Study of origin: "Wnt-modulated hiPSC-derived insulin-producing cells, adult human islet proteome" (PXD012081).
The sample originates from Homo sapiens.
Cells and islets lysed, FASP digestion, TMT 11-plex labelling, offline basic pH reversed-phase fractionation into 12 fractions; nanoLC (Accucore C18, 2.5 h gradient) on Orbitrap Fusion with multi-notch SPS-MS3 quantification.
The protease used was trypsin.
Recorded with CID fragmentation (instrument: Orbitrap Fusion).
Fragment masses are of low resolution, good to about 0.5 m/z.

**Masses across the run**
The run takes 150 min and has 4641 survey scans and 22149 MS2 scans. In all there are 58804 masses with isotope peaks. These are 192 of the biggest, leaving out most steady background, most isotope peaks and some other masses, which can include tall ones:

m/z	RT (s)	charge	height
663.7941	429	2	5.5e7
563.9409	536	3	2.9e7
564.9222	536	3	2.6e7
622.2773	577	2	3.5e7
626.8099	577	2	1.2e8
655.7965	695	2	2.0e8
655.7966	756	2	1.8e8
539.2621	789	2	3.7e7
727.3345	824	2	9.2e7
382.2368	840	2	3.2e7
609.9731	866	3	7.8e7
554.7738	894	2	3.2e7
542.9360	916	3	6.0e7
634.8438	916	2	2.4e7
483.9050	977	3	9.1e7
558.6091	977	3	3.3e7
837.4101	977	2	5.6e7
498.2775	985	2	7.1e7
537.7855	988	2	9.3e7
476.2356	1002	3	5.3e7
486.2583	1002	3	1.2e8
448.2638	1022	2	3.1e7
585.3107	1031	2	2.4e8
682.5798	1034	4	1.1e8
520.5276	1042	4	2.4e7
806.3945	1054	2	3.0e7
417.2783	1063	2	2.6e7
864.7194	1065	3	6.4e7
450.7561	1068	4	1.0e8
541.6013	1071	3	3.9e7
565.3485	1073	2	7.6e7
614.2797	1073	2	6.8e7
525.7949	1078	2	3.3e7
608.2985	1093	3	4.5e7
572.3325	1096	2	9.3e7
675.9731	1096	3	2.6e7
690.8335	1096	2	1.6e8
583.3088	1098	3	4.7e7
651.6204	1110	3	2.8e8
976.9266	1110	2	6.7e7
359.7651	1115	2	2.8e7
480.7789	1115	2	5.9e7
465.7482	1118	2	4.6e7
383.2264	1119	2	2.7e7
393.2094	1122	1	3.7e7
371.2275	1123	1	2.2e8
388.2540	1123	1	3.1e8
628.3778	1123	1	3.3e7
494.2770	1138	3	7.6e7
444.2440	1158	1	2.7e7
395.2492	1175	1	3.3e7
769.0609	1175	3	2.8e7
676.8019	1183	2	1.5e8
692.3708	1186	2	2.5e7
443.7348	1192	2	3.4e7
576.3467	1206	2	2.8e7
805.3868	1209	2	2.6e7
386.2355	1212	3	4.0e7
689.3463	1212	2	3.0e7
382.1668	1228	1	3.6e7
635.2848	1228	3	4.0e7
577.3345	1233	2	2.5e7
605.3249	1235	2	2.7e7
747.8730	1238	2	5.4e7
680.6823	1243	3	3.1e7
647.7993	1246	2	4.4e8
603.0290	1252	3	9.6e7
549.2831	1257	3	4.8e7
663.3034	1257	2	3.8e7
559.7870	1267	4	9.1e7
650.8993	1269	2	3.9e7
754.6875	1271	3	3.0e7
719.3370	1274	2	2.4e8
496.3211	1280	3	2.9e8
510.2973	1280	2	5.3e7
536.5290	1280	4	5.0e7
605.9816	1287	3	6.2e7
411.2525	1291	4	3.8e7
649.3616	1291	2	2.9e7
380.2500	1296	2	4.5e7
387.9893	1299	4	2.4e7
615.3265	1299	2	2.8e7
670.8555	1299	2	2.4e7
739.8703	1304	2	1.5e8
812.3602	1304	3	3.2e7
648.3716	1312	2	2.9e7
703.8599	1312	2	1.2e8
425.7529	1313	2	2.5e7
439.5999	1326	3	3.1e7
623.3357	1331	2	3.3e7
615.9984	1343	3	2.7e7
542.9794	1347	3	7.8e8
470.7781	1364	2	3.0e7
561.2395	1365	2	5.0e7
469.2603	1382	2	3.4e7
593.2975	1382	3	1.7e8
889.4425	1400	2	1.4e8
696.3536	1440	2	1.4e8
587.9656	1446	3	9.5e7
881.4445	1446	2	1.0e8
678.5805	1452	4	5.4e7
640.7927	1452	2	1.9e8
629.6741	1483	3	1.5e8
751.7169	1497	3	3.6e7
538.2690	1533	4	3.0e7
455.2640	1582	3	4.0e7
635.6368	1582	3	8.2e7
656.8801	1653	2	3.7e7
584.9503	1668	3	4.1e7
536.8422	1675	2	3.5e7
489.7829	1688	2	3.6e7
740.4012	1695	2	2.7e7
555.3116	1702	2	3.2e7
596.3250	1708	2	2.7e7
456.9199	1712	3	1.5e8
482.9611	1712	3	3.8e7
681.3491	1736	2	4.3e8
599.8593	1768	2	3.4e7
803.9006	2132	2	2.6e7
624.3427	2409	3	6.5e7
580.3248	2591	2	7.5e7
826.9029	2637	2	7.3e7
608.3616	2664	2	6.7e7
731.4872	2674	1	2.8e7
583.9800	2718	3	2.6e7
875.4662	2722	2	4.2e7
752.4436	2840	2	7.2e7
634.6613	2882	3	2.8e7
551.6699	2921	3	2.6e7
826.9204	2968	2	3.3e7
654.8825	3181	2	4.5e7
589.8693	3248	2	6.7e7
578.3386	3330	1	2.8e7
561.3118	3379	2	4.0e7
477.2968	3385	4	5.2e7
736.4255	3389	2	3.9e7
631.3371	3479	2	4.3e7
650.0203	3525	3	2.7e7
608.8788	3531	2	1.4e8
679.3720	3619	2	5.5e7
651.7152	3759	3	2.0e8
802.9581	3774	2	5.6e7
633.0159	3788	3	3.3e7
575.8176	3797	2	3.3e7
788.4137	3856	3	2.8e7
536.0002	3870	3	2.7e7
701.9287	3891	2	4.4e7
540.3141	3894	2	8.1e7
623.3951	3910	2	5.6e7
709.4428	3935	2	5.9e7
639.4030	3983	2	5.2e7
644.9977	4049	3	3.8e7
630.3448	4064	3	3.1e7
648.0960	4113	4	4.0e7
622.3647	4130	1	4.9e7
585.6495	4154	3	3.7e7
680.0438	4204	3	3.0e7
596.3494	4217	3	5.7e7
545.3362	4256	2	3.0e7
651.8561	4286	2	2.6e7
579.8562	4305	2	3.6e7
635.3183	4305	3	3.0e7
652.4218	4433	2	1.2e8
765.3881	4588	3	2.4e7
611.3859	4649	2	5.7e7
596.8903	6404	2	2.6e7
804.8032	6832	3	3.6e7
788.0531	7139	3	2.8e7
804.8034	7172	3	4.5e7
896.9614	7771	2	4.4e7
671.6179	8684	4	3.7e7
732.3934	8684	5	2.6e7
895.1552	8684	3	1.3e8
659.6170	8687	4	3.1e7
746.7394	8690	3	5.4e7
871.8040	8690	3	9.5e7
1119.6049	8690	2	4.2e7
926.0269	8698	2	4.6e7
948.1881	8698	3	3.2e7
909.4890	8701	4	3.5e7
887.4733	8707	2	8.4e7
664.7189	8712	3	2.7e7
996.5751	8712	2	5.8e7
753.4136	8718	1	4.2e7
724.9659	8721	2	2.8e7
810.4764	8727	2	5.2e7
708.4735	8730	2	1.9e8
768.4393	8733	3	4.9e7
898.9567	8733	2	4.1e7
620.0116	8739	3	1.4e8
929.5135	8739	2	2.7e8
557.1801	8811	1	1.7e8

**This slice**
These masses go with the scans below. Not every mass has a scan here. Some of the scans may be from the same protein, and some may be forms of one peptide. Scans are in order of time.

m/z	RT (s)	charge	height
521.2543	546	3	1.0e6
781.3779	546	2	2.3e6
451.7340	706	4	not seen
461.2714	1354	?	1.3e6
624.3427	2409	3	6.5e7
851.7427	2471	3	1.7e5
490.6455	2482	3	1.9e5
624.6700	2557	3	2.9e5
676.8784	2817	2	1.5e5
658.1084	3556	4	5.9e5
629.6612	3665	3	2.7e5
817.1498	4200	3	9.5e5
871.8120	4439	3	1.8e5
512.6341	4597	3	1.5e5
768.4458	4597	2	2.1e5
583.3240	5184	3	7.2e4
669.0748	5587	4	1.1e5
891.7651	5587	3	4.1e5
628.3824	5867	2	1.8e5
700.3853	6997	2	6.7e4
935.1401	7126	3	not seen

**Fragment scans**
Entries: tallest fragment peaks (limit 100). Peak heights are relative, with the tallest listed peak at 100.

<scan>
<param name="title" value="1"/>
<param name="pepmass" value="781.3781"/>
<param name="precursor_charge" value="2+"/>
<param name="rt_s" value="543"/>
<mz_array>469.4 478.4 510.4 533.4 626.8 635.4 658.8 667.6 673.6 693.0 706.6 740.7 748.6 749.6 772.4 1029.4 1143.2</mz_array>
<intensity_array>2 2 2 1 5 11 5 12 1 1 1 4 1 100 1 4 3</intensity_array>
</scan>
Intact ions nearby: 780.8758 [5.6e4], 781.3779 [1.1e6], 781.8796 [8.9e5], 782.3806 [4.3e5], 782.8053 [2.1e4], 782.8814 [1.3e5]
Call: [+42.0106]-ADQGEK[+229.1629]ENPM[+15.9949]R
P(correct): 90%
Protein: Isoform 2 of Large ribosomal subunit protein uL5 (RPL11, P62913-2)
Assignments: y9++ = 667.6, b7 = 1029.4

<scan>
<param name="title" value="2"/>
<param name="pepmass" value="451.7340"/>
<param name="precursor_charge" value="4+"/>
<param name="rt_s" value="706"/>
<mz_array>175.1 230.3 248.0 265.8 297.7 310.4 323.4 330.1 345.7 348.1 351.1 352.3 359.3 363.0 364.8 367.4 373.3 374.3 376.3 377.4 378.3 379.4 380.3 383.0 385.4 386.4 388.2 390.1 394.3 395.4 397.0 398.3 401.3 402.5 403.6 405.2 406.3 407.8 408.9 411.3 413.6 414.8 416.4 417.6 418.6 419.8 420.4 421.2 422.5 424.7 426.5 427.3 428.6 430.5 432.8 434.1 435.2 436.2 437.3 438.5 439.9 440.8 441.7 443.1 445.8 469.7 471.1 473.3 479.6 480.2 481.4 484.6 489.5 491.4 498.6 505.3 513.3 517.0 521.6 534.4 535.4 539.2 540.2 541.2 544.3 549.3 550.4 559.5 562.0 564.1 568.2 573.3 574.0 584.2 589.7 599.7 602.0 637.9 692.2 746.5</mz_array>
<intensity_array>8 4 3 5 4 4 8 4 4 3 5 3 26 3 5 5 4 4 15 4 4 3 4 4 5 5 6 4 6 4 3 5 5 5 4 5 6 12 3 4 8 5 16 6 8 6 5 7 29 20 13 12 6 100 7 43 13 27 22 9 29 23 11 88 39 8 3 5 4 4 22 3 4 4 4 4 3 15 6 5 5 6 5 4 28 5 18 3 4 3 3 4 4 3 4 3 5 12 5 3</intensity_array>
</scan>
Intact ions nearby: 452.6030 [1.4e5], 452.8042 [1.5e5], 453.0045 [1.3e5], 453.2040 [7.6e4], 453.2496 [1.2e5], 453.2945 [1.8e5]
Call: [+229.1629]-SREDEDALEQARR
P(correct): 99%
Protein: Bromodomain-containing protein 4 (BRD4, O60885)
Assignments: y7++ = 422.5, y9++ = 544.3, b4++ = 359.3, b6++ = 481.4, b7++ = 517.0, b9++ = 637.9, y1 = 175.1, b2 = 473.3

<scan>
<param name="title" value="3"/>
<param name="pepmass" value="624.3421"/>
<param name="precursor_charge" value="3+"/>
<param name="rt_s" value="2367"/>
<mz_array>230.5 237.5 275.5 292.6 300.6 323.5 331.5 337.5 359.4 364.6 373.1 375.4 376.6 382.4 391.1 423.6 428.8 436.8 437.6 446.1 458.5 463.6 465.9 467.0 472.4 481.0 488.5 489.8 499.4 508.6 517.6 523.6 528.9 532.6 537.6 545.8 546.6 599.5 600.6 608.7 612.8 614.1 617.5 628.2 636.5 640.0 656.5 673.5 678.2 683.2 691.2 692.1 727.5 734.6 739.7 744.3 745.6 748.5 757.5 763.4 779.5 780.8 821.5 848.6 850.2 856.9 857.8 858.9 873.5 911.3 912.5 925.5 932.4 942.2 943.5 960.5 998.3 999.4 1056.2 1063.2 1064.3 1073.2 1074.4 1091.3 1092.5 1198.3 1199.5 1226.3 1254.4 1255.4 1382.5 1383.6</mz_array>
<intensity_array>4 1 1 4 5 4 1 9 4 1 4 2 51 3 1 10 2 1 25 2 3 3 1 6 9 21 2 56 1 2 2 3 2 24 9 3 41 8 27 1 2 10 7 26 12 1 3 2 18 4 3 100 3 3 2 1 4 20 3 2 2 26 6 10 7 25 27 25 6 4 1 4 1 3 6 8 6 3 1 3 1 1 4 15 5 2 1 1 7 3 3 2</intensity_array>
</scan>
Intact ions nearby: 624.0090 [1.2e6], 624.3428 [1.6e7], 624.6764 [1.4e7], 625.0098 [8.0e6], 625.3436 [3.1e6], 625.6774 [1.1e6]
Call: [+229.1629]-SRAEAESMYQIK[+229.1629]
P(correct): 99%
Protein: Keratin, type II cytoskeletal 8 (KRT8, P05787) (or a close relative)
Assignments: b10++ = 692.1, y2 = 489.8, y1 = 376.6, b8++ = 546.6, b9++ = 628.2, y4 = 780.8, b6++ = 437.6, b7++ = 481.0, b11++ = 748.5, b8-H2O++ = 537.6, b4++ = 337.5, y3 = 617.5, b5++ = 373.1, y1-NH3 = 359.4

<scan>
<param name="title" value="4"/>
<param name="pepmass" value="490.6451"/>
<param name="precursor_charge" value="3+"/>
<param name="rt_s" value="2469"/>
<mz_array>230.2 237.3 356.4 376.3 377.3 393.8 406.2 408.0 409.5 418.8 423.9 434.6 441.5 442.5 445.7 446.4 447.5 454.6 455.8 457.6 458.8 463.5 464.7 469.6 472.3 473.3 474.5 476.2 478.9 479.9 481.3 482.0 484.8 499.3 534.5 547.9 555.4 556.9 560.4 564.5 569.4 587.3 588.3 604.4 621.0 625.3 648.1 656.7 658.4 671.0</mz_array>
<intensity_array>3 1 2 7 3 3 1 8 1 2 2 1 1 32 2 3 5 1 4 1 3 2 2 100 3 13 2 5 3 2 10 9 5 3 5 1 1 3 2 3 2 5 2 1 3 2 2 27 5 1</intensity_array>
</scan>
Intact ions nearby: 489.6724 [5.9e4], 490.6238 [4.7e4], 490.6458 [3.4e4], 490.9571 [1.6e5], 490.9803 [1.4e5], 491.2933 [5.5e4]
Call: [+229.1629]-IVLRGDNPK[+229.1629]
P(correct): 99%
Protein: Signal peptidase complex subunit 3 (SPCS3, P61009)
Assignments: b6++ or b2 = 442.5, y2 = 473.3, y1 = 376.3, y3 = 587.3, y8++ = 564.5, b4++ = 356.4, y2 13C = 474.5, y3 13C = 588.3

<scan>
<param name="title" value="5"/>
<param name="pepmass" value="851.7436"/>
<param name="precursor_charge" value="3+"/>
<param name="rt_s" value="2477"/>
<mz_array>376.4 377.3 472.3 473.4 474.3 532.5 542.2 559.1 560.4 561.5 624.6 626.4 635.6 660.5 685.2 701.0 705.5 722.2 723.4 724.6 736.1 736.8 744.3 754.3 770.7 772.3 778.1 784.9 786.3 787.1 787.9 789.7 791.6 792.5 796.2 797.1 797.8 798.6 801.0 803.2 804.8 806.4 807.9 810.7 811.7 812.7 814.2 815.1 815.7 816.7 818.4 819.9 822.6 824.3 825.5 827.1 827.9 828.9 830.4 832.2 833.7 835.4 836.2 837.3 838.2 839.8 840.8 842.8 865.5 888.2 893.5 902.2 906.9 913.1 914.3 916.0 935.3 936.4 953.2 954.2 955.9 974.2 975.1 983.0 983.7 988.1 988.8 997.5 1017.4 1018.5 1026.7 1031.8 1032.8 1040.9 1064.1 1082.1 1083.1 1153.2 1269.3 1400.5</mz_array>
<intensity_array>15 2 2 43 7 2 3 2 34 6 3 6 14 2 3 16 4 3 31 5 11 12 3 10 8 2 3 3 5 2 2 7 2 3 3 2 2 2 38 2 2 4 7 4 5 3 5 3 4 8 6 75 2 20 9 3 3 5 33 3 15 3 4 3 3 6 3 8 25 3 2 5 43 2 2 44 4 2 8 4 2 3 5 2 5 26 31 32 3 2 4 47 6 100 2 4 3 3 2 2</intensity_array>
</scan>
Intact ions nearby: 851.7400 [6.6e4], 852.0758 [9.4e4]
Call: [+229.1629]-EHEEPTTSEMAEETYSPK[+229.1629]
P(correct): 99%
Protein: Insulin-like growth factor-binding protein 5 (IGFBP5, P24593)
Assignments: b16++ = 1040.9, b14++ = 916.0, y2 = 473.4, b14-H2O++ = 906.9, b12++ = 801.0, y3 = 560.4, b15++ = 997.5, y4 = 723.4, b13++ = 865.5, y5 = 824.3, b10++ = 701.0, y1 = 376.4, b9++ = 635.6, b11++ = 736.8, b4 = 754.3, y5 13C = 825.5, y2 13C = 474.3, y3 13C = 561.5, y1 13C = 377.3

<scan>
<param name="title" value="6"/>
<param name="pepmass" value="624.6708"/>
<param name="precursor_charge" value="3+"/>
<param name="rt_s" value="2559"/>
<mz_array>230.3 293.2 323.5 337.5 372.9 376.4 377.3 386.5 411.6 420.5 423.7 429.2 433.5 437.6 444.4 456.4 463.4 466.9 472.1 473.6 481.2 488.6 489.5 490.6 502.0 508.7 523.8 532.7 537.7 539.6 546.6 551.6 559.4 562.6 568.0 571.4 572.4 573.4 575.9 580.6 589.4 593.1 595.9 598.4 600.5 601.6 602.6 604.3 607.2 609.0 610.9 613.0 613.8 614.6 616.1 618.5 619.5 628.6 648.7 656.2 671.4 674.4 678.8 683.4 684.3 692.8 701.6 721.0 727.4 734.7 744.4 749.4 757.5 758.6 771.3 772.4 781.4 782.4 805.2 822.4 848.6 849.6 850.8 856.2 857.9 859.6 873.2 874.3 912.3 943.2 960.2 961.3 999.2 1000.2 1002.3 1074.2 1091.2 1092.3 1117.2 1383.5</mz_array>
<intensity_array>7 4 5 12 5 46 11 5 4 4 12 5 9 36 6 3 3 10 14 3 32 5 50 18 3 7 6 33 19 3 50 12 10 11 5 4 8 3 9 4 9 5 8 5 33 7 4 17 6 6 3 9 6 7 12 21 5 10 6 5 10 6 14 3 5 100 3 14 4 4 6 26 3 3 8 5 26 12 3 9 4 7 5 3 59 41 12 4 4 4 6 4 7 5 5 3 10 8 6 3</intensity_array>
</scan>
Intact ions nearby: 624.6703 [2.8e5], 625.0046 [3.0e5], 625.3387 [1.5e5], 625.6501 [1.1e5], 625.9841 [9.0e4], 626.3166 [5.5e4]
Against scan 3, this peptide measures about 0.99 Da heavier. Recurring here: scan 3's b4++, b6++, b7++, b8++, y1 and y2.
Call: [+229.1629]-SRAEAESMYQ[+0.9840]IK[+229.1629]
P(correct): 99%
Protein: Keratin, type II cytoskeletal 8 (KRT8, P05787) (or a close relative)
Assignments: b10++ = 692.8, y2 = 489.5, b8++ = 546.6, y1 = 376.4, b6++ = 437.6, y8++ = 600.5, b7++ = 481.2, y4 = 781.4, y3 = 618.5, y2 13C = 490.6, b4++ = 337.5, y4 13C = 782.4, y1 13C = 377.3, b5 = 744.4, y3 13C = 619.5, b5-NH3 = 727.4, b2-NH3 = 456.4

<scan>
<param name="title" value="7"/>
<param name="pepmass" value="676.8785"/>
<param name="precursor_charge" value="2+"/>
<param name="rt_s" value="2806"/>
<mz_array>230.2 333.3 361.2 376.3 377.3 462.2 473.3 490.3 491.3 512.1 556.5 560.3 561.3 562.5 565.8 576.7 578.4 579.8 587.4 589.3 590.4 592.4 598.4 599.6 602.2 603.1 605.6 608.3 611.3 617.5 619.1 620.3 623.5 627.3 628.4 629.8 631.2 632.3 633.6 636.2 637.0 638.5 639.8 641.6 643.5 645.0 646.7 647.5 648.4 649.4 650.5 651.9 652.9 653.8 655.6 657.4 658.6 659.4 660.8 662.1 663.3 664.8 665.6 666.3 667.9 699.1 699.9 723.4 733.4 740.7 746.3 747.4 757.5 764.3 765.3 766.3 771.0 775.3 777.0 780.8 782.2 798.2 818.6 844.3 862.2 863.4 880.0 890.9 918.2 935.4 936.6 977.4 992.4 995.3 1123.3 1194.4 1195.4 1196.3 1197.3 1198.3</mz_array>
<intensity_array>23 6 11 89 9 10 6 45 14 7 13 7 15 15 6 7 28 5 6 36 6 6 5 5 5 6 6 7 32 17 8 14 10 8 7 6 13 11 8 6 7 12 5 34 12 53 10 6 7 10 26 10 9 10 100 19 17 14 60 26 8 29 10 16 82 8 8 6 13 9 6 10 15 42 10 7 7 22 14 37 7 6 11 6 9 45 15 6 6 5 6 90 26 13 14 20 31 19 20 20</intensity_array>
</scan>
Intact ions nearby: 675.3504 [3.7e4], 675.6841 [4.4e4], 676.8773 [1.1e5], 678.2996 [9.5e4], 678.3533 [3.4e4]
Call: [+229.1629]-MEVSVSDK[+229.1629]
P(correct): 99%
Protein: N-acylneuraminate cytidylyltransferase (CMAS, Q8NFW8)
Assignments: b7 = 977.4, y1 = 376.3, prec-H2O++ = 667.9, y6 = 863.4, b2 = 490.3, y5 = 764.3, b3 = 589.3, y3 = 578.4, y7 = 992.4, b5 = 775.3, b5-H2O = 757.5, a3 = 561.3, b1 = 361.2, y5-NH3 or a5 = 747.4, a2 = 462.2, y5 13C = 765.3, y1 13C = 377.3, a4 = 648.4, y3-H2O = 560.3, b6-H2O = 844.3, a1 = 333.3, b3 13C = 590.4, y5-H2O = 746.3

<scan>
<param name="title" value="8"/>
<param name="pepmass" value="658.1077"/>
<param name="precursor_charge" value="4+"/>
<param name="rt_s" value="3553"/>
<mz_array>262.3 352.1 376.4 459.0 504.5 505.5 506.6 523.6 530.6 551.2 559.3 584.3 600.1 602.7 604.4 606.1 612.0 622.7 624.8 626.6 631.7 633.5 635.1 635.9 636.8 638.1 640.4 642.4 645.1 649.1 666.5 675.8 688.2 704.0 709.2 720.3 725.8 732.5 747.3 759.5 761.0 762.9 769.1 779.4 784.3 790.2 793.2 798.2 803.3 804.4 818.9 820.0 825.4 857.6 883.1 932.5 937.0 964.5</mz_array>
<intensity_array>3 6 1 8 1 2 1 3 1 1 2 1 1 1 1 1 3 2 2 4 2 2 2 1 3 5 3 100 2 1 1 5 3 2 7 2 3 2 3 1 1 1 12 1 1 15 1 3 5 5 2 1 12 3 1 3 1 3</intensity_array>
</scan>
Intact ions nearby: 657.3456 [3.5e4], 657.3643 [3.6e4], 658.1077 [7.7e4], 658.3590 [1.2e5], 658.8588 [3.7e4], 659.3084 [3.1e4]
Call: [+229.1629]-K[+229.1629]DVDEAYM[+15.9949]NK[+229.1629]VELESR
P(correct): 99%
Protein: Keratin, type II cytoskeletal 8 (KRT8, P05787) (or a close relative)
Assignments: b14+++ = 790.2, b4++ = 459.0, y2 = 262.3, y12++ = 857.6, b7++ = 640.4, y14++ = 964.5, y6 = 732.5

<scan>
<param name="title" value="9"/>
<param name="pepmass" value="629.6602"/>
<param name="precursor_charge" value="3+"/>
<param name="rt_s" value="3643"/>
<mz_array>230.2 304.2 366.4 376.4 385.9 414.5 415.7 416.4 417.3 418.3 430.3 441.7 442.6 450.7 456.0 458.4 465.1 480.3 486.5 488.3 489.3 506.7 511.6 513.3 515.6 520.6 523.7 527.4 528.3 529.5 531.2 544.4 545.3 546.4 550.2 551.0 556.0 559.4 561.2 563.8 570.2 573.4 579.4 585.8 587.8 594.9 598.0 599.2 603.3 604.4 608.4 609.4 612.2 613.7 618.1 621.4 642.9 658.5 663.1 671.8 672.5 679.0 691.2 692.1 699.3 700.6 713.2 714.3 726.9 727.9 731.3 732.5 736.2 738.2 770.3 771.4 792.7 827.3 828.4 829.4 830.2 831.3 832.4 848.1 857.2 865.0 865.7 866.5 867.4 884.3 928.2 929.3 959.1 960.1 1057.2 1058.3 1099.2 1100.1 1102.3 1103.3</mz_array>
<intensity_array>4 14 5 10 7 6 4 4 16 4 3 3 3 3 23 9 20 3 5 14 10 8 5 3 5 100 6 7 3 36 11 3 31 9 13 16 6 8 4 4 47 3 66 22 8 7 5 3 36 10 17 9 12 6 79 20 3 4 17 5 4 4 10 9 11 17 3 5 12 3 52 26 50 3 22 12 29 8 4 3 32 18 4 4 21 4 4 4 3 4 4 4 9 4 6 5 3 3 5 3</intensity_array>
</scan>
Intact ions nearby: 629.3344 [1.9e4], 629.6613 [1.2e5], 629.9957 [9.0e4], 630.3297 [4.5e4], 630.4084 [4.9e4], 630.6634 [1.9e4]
Call: [+229.1629]-EVSPGAGTEVQDALER
P(correct): 99%
Protein: NAD(+) hydrolase SARM1 (SARM1, Q6SZW1)
Assignments: b9-H2O++ = 520.6, y6 = 731.3, b13++ = 736.2, b10-H2O++ = 570.2, y5 = 603.3, b9++ = 529.5, y7 = 830.2, b3 = 545.3, b14++ = 792.7, b8-H2O++ = 456.0, b6 = 770.3, b15++ = 857.2, b8++ = 465.1, y7 13C = 831.3, b12++ = 700.6, y3 = 417.3, y4 = 488.3, y2 = 304.2, b6 13C = 771.4, b13-H2O++ = 726.9, y9++ = 531.2, b5 = 699.3, y5 13C = 604.4, b2 = 458.4, b3 13C = 546.4, y10++ = 559.4, y11++ = 594.9, b3-H2O = 527.4, y13++ = 671.8, y3 13C = 418.3, y8++ = 480.3, b3-H2O 13C = 528.3, a2 = 430.3

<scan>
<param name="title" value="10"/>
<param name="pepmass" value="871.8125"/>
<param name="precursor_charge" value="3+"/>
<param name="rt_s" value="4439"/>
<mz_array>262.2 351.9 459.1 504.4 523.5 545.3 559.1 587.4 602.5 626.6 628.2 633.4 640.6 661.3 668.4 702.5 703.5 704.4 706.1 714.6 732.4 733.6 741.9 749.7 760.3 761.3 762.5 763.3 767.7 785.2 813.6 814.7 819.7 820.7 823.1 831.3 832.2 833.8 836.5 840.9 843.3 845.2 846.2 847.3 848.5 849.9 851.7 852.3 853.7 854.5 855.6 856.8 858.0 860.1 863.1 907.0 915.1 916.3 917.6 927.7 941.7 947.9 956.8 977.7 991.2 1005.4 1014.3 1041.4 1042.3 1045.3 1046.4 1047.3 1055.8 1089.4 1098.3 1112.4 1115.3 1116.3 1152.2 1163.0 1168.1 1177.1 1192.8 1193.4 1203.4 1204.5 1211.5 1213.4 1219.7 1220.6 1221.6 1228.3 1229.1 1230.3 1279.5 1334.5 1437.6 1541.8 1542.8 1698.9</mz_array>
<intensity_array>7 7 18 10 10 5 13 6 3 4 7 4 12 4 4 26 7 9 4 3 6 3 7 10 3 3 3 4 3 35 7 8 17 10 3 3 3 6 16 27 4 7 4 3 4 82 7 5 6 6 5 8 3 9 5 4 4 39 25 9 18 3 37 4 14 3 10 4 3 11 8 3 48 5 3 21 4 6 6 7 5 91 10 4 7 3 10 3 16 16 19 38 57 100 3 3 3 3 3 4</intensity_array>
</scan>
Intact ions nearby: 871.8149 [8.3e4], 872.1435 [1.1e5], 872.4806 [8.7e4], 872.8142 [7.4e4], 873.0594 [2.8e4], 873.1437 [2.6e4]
Against scan 8, the neutral mass is about 15.99 Da lighter. The peaks in common include scan 8's b4++ and b7++. Shifted by that mass, divided by the ion's charge: scan 8's y12++ to 849.9, y14++ to 956.8.
Call: [+229.1629]-K[+229.1629]DVDEAYMNK[+229.1629]VELESR
P(correct): 99%
Protein: Keratin, type II cytoskeletal 8 (KRT8, P05787) (or a close relative)
Assignments: b14++ = 1177.1, y12++ = 849.9, b12++ = 1055.8, b4 = 916.3, y14++ = 956.8, y11++ = 785.2, b2 = 702.5, b13++ = 1112.4, b4++ = 459.1, b10++ = 941.7, b15++ = 1220.6, b11++ = 991.2, b6++ or a1 = 559.1, b7++ = 640.6, b5 = 1045.3, y15++ = 1014.3, b15-NH3++ or b15-H2O++ = 1211.5, y11+++ or b5++ = 523.5, y4 = 504.4, y10++ = 749.7, b5 13C = 1046.4, b2 13C = 703.5, b1 = 587.4, y7 = 1089.4, y13++ = 907.0, b7 = 1279.5, y9 = 1334.5

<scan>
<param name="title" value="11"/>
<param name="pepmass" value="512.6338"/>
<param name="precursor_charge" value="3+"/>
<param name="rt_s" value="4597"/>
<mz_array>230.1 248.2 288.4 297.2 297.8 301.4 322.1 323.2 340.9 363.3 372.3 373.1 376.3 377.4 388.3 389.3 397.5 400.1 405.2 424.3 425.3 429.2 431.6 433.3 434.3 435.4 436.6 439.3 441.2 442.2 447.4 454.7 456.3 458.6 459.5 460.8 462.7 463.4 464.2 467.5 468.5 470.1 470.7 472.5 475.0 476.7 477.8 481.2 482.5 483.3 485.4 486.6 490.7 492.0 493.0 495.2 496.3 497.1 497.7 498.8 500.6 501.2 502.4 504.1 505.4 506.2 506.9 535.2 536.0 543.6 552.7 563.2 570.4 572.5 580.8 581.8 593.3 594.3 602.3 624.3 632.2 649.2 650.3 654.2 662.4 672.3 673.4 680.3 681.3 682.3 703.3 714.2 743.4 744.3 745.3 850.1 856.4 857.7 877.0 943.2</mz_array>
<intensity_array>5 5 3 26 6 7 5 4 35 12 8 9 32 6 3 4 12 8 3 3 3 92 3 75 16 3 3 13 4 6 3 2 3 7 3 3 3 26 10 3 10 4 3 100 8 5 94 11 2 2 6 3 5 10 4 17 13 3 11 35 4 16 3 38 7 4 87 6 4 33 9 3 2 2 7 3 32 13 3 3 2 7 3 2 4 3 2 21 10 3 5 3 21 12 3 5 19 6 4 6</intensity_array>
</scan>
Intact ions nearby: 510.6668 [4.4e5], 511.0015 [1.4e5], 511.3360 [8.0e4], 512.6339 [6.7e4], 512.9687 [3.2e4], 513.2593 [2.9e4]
Call: [+229.1629]-EIVTALSC[+57.0215]GK[+229.1629]
P(correct): 99%
Protein: NAD(+) hydrolase SARM1 (SARM1, Q6SZW1)
Assignments: b7++ = 472.5, b6++ = 429.2, prec-H2O+++ = 506.9, y2 = 433.3, y3 = 593.3, y1 = 376.3, y3++ = 297.2, b7-H2O++ = 463.4, y4 = 680.3, b5 = 743.4, b6 = 856.4, y2 13C = 434.3, y3 13C = 594.3, b5 13C = 744.3, b5-H2O++ = 363.3, y5++ = 397.5, y4 13C = 681.3, b8++ = 552.7, b5++ = 372.3, y1 13C = 377.4, b4 = 672.3

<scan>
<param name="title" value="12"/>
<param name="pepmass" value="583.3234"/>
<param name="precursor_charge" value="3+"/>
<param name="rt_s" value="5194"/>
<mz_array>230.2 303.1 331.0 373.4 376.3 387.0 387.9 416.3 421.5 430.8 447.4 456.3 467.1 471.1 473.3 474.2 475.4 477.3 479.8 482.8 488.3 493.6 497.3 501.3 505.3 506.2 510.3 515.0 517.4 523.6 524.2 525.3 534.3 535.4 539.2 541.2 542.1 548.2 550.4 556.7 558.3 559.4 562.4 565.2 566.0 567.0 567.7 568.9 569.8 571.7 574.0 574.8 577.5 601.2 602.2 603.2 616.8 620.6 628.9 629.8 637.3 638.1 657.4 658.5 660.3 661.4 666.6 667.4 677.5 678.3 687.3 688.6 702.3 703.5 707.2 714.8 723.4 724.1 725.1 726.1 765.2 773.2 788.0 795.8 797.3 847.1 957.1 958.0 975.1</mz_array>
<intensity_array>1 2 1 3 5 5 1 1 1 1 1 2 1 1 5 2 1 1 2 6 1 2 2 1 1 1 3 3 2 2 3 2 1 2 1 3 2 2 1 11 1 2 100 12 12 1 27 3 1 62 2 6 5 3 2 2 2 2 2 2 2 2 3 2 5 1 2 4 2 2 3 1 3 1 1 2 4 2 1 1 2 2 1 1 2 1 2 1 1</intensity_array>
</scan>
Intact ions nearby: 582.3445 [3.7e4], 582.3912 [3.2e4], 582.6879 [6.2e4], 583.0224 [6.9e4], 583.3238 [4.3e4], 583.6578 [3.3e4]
Call: [+229.1629]-LIM[+15.9949]GLDGTTQGLQR
P(correct): 90%
Protein: Serine palmitoyltransferase 3 (SPTLC3, Q9NUV7)
Assignments: b9-H2O++ = 565.2, b4 = 660.3, b12++ = 723.4, y5 = 601.2, y6 = 702.3, y2 = 303.1, y6 13C = 703.5, b4 13C = 661.4

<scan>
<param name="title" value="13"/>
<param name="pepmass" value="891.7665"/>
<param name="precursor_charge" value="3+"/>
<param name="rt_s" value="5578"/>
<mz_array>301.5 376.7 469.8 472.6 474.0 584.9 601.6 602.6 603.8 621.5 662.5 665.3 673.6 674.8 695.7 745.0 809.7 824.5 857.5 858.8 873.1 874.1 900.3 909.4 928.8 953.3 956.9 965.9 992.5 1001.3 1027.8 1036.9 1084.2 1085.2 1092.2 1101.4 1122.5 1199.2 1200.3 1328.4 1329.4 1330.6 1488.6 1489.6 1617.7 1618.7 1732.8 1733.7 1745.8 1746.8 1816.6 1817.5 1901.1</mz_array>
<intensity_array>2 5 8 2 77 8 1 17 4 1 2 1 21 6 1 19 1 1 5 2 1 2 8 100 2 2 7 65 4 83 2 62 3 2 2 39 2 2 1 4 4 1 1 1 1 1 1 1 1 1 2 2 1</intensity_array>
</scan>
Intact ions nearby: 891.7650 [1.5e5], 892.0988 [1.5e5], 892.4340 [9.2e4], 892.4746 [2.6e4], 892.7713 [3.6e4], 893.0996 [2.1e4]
Call: [+229.1629]-APAPEEEMDEC[+57.0215]EQALAAEPK[+229.1629]
P(correct): 90%
Protein: Elongation factor 1-gamma (EEF1G, P26641)
Assignments: b14++ = 909.4, b16++ = 1001.3, b15++ = 965.9, b17++ = 1036.9, b18++ = 1101.4, y4 = 673.6, b11++ = 745.0, y3 = 602.6, b14-H2O++ = 900.3, b15-H2O++ = 956.9, y4 13C = 674.8, y6 = 857.5, y3 13C = 603.8, b17-H2O++ = 1027.8, b1 = 301.5, y7 = 928.8, b13 13C = 1746.8, b13 = 1745.8

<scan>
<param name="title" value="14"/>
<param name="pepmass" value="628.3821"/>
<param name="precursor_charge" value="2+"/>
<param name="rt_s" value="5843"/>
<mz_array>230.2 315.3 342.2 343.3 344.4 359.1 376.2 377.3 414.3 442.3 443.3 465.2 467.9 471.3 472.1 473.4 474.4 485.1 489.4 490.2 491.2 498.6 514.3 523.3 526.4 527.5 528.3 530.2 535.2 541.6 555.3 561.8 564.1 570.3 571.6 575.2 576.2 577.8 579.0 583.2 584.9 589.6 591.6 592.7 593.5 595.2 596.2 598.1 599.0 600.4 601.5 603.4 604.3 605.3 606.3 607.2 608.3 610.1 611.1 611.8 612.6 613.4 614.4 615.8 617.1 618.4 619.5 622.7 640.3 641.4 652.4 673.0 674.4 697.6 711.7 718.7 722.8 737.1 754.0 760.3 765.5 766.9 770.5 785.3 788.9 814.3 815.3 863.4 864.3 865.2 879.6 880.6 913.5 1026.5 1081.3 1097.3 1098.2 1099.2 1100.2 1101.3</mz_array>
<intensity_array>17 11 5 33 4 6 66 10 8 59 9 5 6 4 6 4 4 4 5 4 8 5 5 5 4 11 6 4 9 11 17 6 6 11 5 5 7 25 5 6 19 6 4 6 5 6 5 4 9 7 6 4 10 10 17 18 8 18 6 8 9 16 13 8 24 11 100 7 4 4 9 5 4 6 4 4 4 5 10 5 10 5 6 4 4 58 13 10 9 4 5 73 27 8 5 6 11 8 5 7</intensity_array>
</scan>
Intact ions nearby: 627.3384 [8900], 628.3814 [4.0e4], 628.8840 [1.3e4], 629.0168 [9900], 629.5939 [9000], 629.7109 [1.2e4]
Call: [+229.1629]-LVPLLDSNR
P(correct): 99%
Protein: NAD(+) hydrolase SARM1 (SARM1, Q6SZW1)
Assignments: prec-H2O++ = 619.5, b6 = 880.6, y3 = 376.2, b2 = 442.3, y7 = 814.3, b1 = 343.3, y8 = 913.5, y7 13C = 815.3, a1 = 315.3, y5 = 604.3, b5 = 765.5, y3 13C = 377.3, b4 = 652.4, b2 13C = 443.3, a2 = 414.3, y4 = 491.2

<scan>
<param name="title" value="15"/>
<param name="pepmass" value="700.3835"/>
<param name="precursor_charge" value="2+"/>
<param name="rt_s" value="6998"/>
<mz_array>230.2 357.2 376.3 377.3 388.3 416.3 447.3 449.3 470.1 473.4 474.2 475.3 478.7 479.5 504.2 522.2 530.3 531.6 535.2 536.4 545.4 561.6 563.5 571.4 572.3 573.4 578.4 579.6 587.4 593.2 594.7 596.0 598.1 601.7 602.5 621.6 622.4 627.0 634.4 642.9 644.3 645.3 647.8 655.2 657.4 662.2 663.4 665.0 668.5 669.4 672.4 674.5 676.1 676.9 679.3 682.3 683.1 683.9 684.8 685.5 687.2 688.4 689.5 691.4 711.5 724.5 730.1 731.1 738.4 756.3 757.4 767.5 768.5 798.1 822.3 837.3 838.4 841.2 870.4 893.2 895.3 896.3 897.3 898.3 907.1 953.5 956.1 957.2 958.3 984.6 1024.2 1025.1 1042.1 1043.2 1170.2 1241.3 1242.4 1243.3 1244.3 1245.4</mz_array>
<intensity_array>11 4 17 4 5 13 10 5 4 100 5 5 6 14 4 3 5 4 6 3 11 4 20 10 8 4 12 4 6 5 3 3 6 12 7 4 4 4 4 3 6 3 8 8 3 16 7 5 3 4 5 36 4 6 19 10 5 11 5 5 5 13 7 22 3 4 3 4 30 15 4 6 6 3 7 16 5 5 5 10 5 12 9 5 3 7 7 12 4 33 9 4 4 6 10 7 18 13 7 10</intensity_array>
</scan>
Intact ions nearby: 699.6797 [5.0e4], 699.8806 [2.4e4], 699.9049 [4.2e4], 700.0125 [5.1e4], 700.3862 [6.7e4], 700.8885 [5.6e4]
Call: [+229.1629]-WFVC[+57.0215]MAK[+229.1629]
P(correct): 99%
Protein: Phosphatidylinositol 3,4,5-trisphosphate-dependent Rac exchanger 1 protein (PREX1, Q8TCU6) (or a close relative)
Assignments: y6 = 984.6, y4 = 738.4, prec-H2O++ = 691.4, b2 = 563.5, y1 = 376.3, b1 = 416.3, y3 = 578.4, b2-H2O = 545.4, y2 = 447.3, b5 = 953.5, a1 = 388.3, a3 = 634.4, y3 13C = 579.6, y1 13C = 377.3

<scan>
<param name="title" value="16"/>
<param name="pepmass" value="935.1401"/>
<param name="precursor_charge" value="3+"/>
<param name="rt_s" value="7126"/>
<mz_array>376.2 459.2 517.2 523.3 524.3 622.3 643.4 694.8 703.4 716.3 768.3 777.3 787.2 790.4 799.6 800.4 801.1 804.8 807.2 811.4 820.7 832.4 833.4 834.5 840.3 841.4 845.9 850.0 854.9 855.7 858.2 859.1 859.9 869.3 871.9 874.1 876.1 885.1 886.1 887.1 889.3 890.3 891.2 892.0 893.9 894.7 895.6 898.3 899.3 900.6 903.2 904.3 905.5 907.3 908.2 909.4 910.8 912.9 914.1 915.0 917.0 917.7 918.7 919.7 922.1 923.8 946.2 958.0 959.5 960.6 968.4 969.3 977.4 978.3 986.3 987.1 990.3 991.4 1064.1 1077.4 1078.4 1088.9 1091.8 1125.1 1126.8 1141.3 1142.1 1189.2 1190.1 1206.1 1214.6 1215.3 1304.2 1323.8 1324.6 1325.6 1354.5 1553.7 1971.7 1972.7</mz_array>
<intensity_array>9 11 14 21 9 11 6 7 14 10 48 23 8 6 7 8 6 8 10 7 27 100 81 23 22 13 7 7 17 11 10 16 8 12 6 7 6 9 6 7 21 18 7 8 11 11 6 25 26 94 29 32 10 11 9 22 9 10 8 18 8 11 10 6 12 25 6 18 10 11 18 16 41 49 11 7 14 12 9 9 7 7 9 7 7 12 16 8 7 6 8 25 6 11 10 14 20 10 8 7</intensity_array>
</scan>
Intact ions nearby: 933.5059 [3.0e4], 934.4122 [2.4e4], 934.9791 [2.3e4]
Call: [+229.1629]-AGTPSGSSADEDTFSSSSAPIVFK[+229.1629]
P(correct): 90%
Protein: Suppressor of cytokine signaling 6 (SOCS6, O14544)
Assignments: y5 = 832.4, b14-H2O++ = 768.3, b19-H2O++ = 977.4, b15++ = 820.7, b17-H2O++ = 898.3, y2 = 523.3, b16-H2O++ = 854.9, y7 = 990.3, b13++ = 703.4, b22++ = 1141.3, b3 = 459.2, b17++ = 907.3, y3 = 622.3, b19++ = 986.3, y1 = 376.2, b21++ = 1091.8, y8 = 1077.4, y2 13C = 524.3, b19 = 1971.7, b23++ or y22-H2O++ = 1214.6, b7 = 787.2, b19 13C = 1972.7, y8 13C = 1078.4, b15-H2O++ = 811.4

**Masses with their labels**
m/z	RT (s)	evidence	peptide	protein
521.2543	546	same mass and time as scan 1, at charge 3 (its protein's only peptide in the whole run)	[+42.0106]-ADQGEK[+229.1629]ENPM[+15.9949]R	RPL11 (rests on one peptide)
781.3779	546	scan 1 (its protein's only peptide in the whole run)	[+42.0106]-ADQGEK[+229.1629]ENPM[+15.9949]R	RPL11 (rests on one peptide)
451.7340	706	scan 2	[+229.1629]-SREDEDALEQARR	BRD4
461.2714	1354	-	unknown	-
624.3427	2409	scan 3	[+229.1629]-SRAEAESMYQIK[+229.1629]	KRT8 (or a close relative)
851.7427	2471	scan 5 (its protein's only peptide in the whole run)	[+229.1629]-EHEEPTTSEMAEETYSPK[+229.1629]	IGFBP5 (rests on one peptide)
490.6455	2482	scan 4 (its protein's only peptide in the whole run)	[+229.1629]-IVLRGDNPK[+229.1629]	SPCS3 (rests on one peptide)
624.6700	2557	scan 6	[+229.1629]-SRAEAESMYQ[+0.9840]IK[+229.1629]	KRT8 (or a close relative)
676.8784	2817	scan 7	[+229.1629]-MEVSVSDK[+229.1629]	CMAS
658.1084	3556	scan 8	[+229.1629]-K[+229.1629]DVDEAYM[+15.9949]NK[+229.1629]VELESR	KRT8 (or a close relative)
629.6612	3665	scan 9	[+229.1629]-EVSPGAGTEVQDALER	SARM1
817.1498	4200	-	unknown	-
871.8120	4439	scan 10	[+229.1629]-K[+229.1629]DVDEAYMNK[+229.1629]VELESR	KRT8 (or a close relative)
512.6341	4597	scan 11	[+229.1629]-EIVTALSC[+57.0215]GK[+229.1629]	SARM1
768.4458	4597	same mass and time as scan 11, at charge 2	[+229.1629]-EIVTALSC[+57.0215]GK[+229.1629]	SARM1
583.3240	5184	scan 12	[+229.1629]-LIM[+15.9949]GLDGTTQGLQR	SPTLC3
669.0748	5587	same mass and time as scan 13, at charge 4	[+229.1629]-APAPEEEMDEC[+57.0215]EQALAAEPK[+229.1629]	EEF1G
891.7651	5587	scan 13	[+229.1629]-APAPEEEMDEC[+57.0215]EQALAAEPK[+229.1629]	EEF1G
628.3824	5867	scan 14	[+229.1629]-LVPLLDSNR	SARM1
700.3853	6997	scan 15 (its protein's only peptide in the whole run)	[+229.1629]-WFVC[+57.0215]MAK[+229.1629]	PREX1 (or a close relative) (rests on one peptide)
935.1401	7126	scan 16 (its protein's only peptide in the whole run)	[+229.1629]-AGTPSGSSADEDTFSSSSAPIVFK[+229.1629]	SOCS6 (rests on one peptide)

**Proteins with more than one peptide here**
- Scans 3, 6, 8 and 10: 2 peptides of Keratin, type II cytoskeletal 8 (KRT8, P05787). These scans cover residues 198-213 and 274-285 of its 483 residues.
- Scans 9, 11 and 14: 3 peptides of NAD(+) hydrolase SARM1 (SARM1, Q6SZW1). These scans cover residues 52-67, 330-338 and 642-651 of its 724 residues.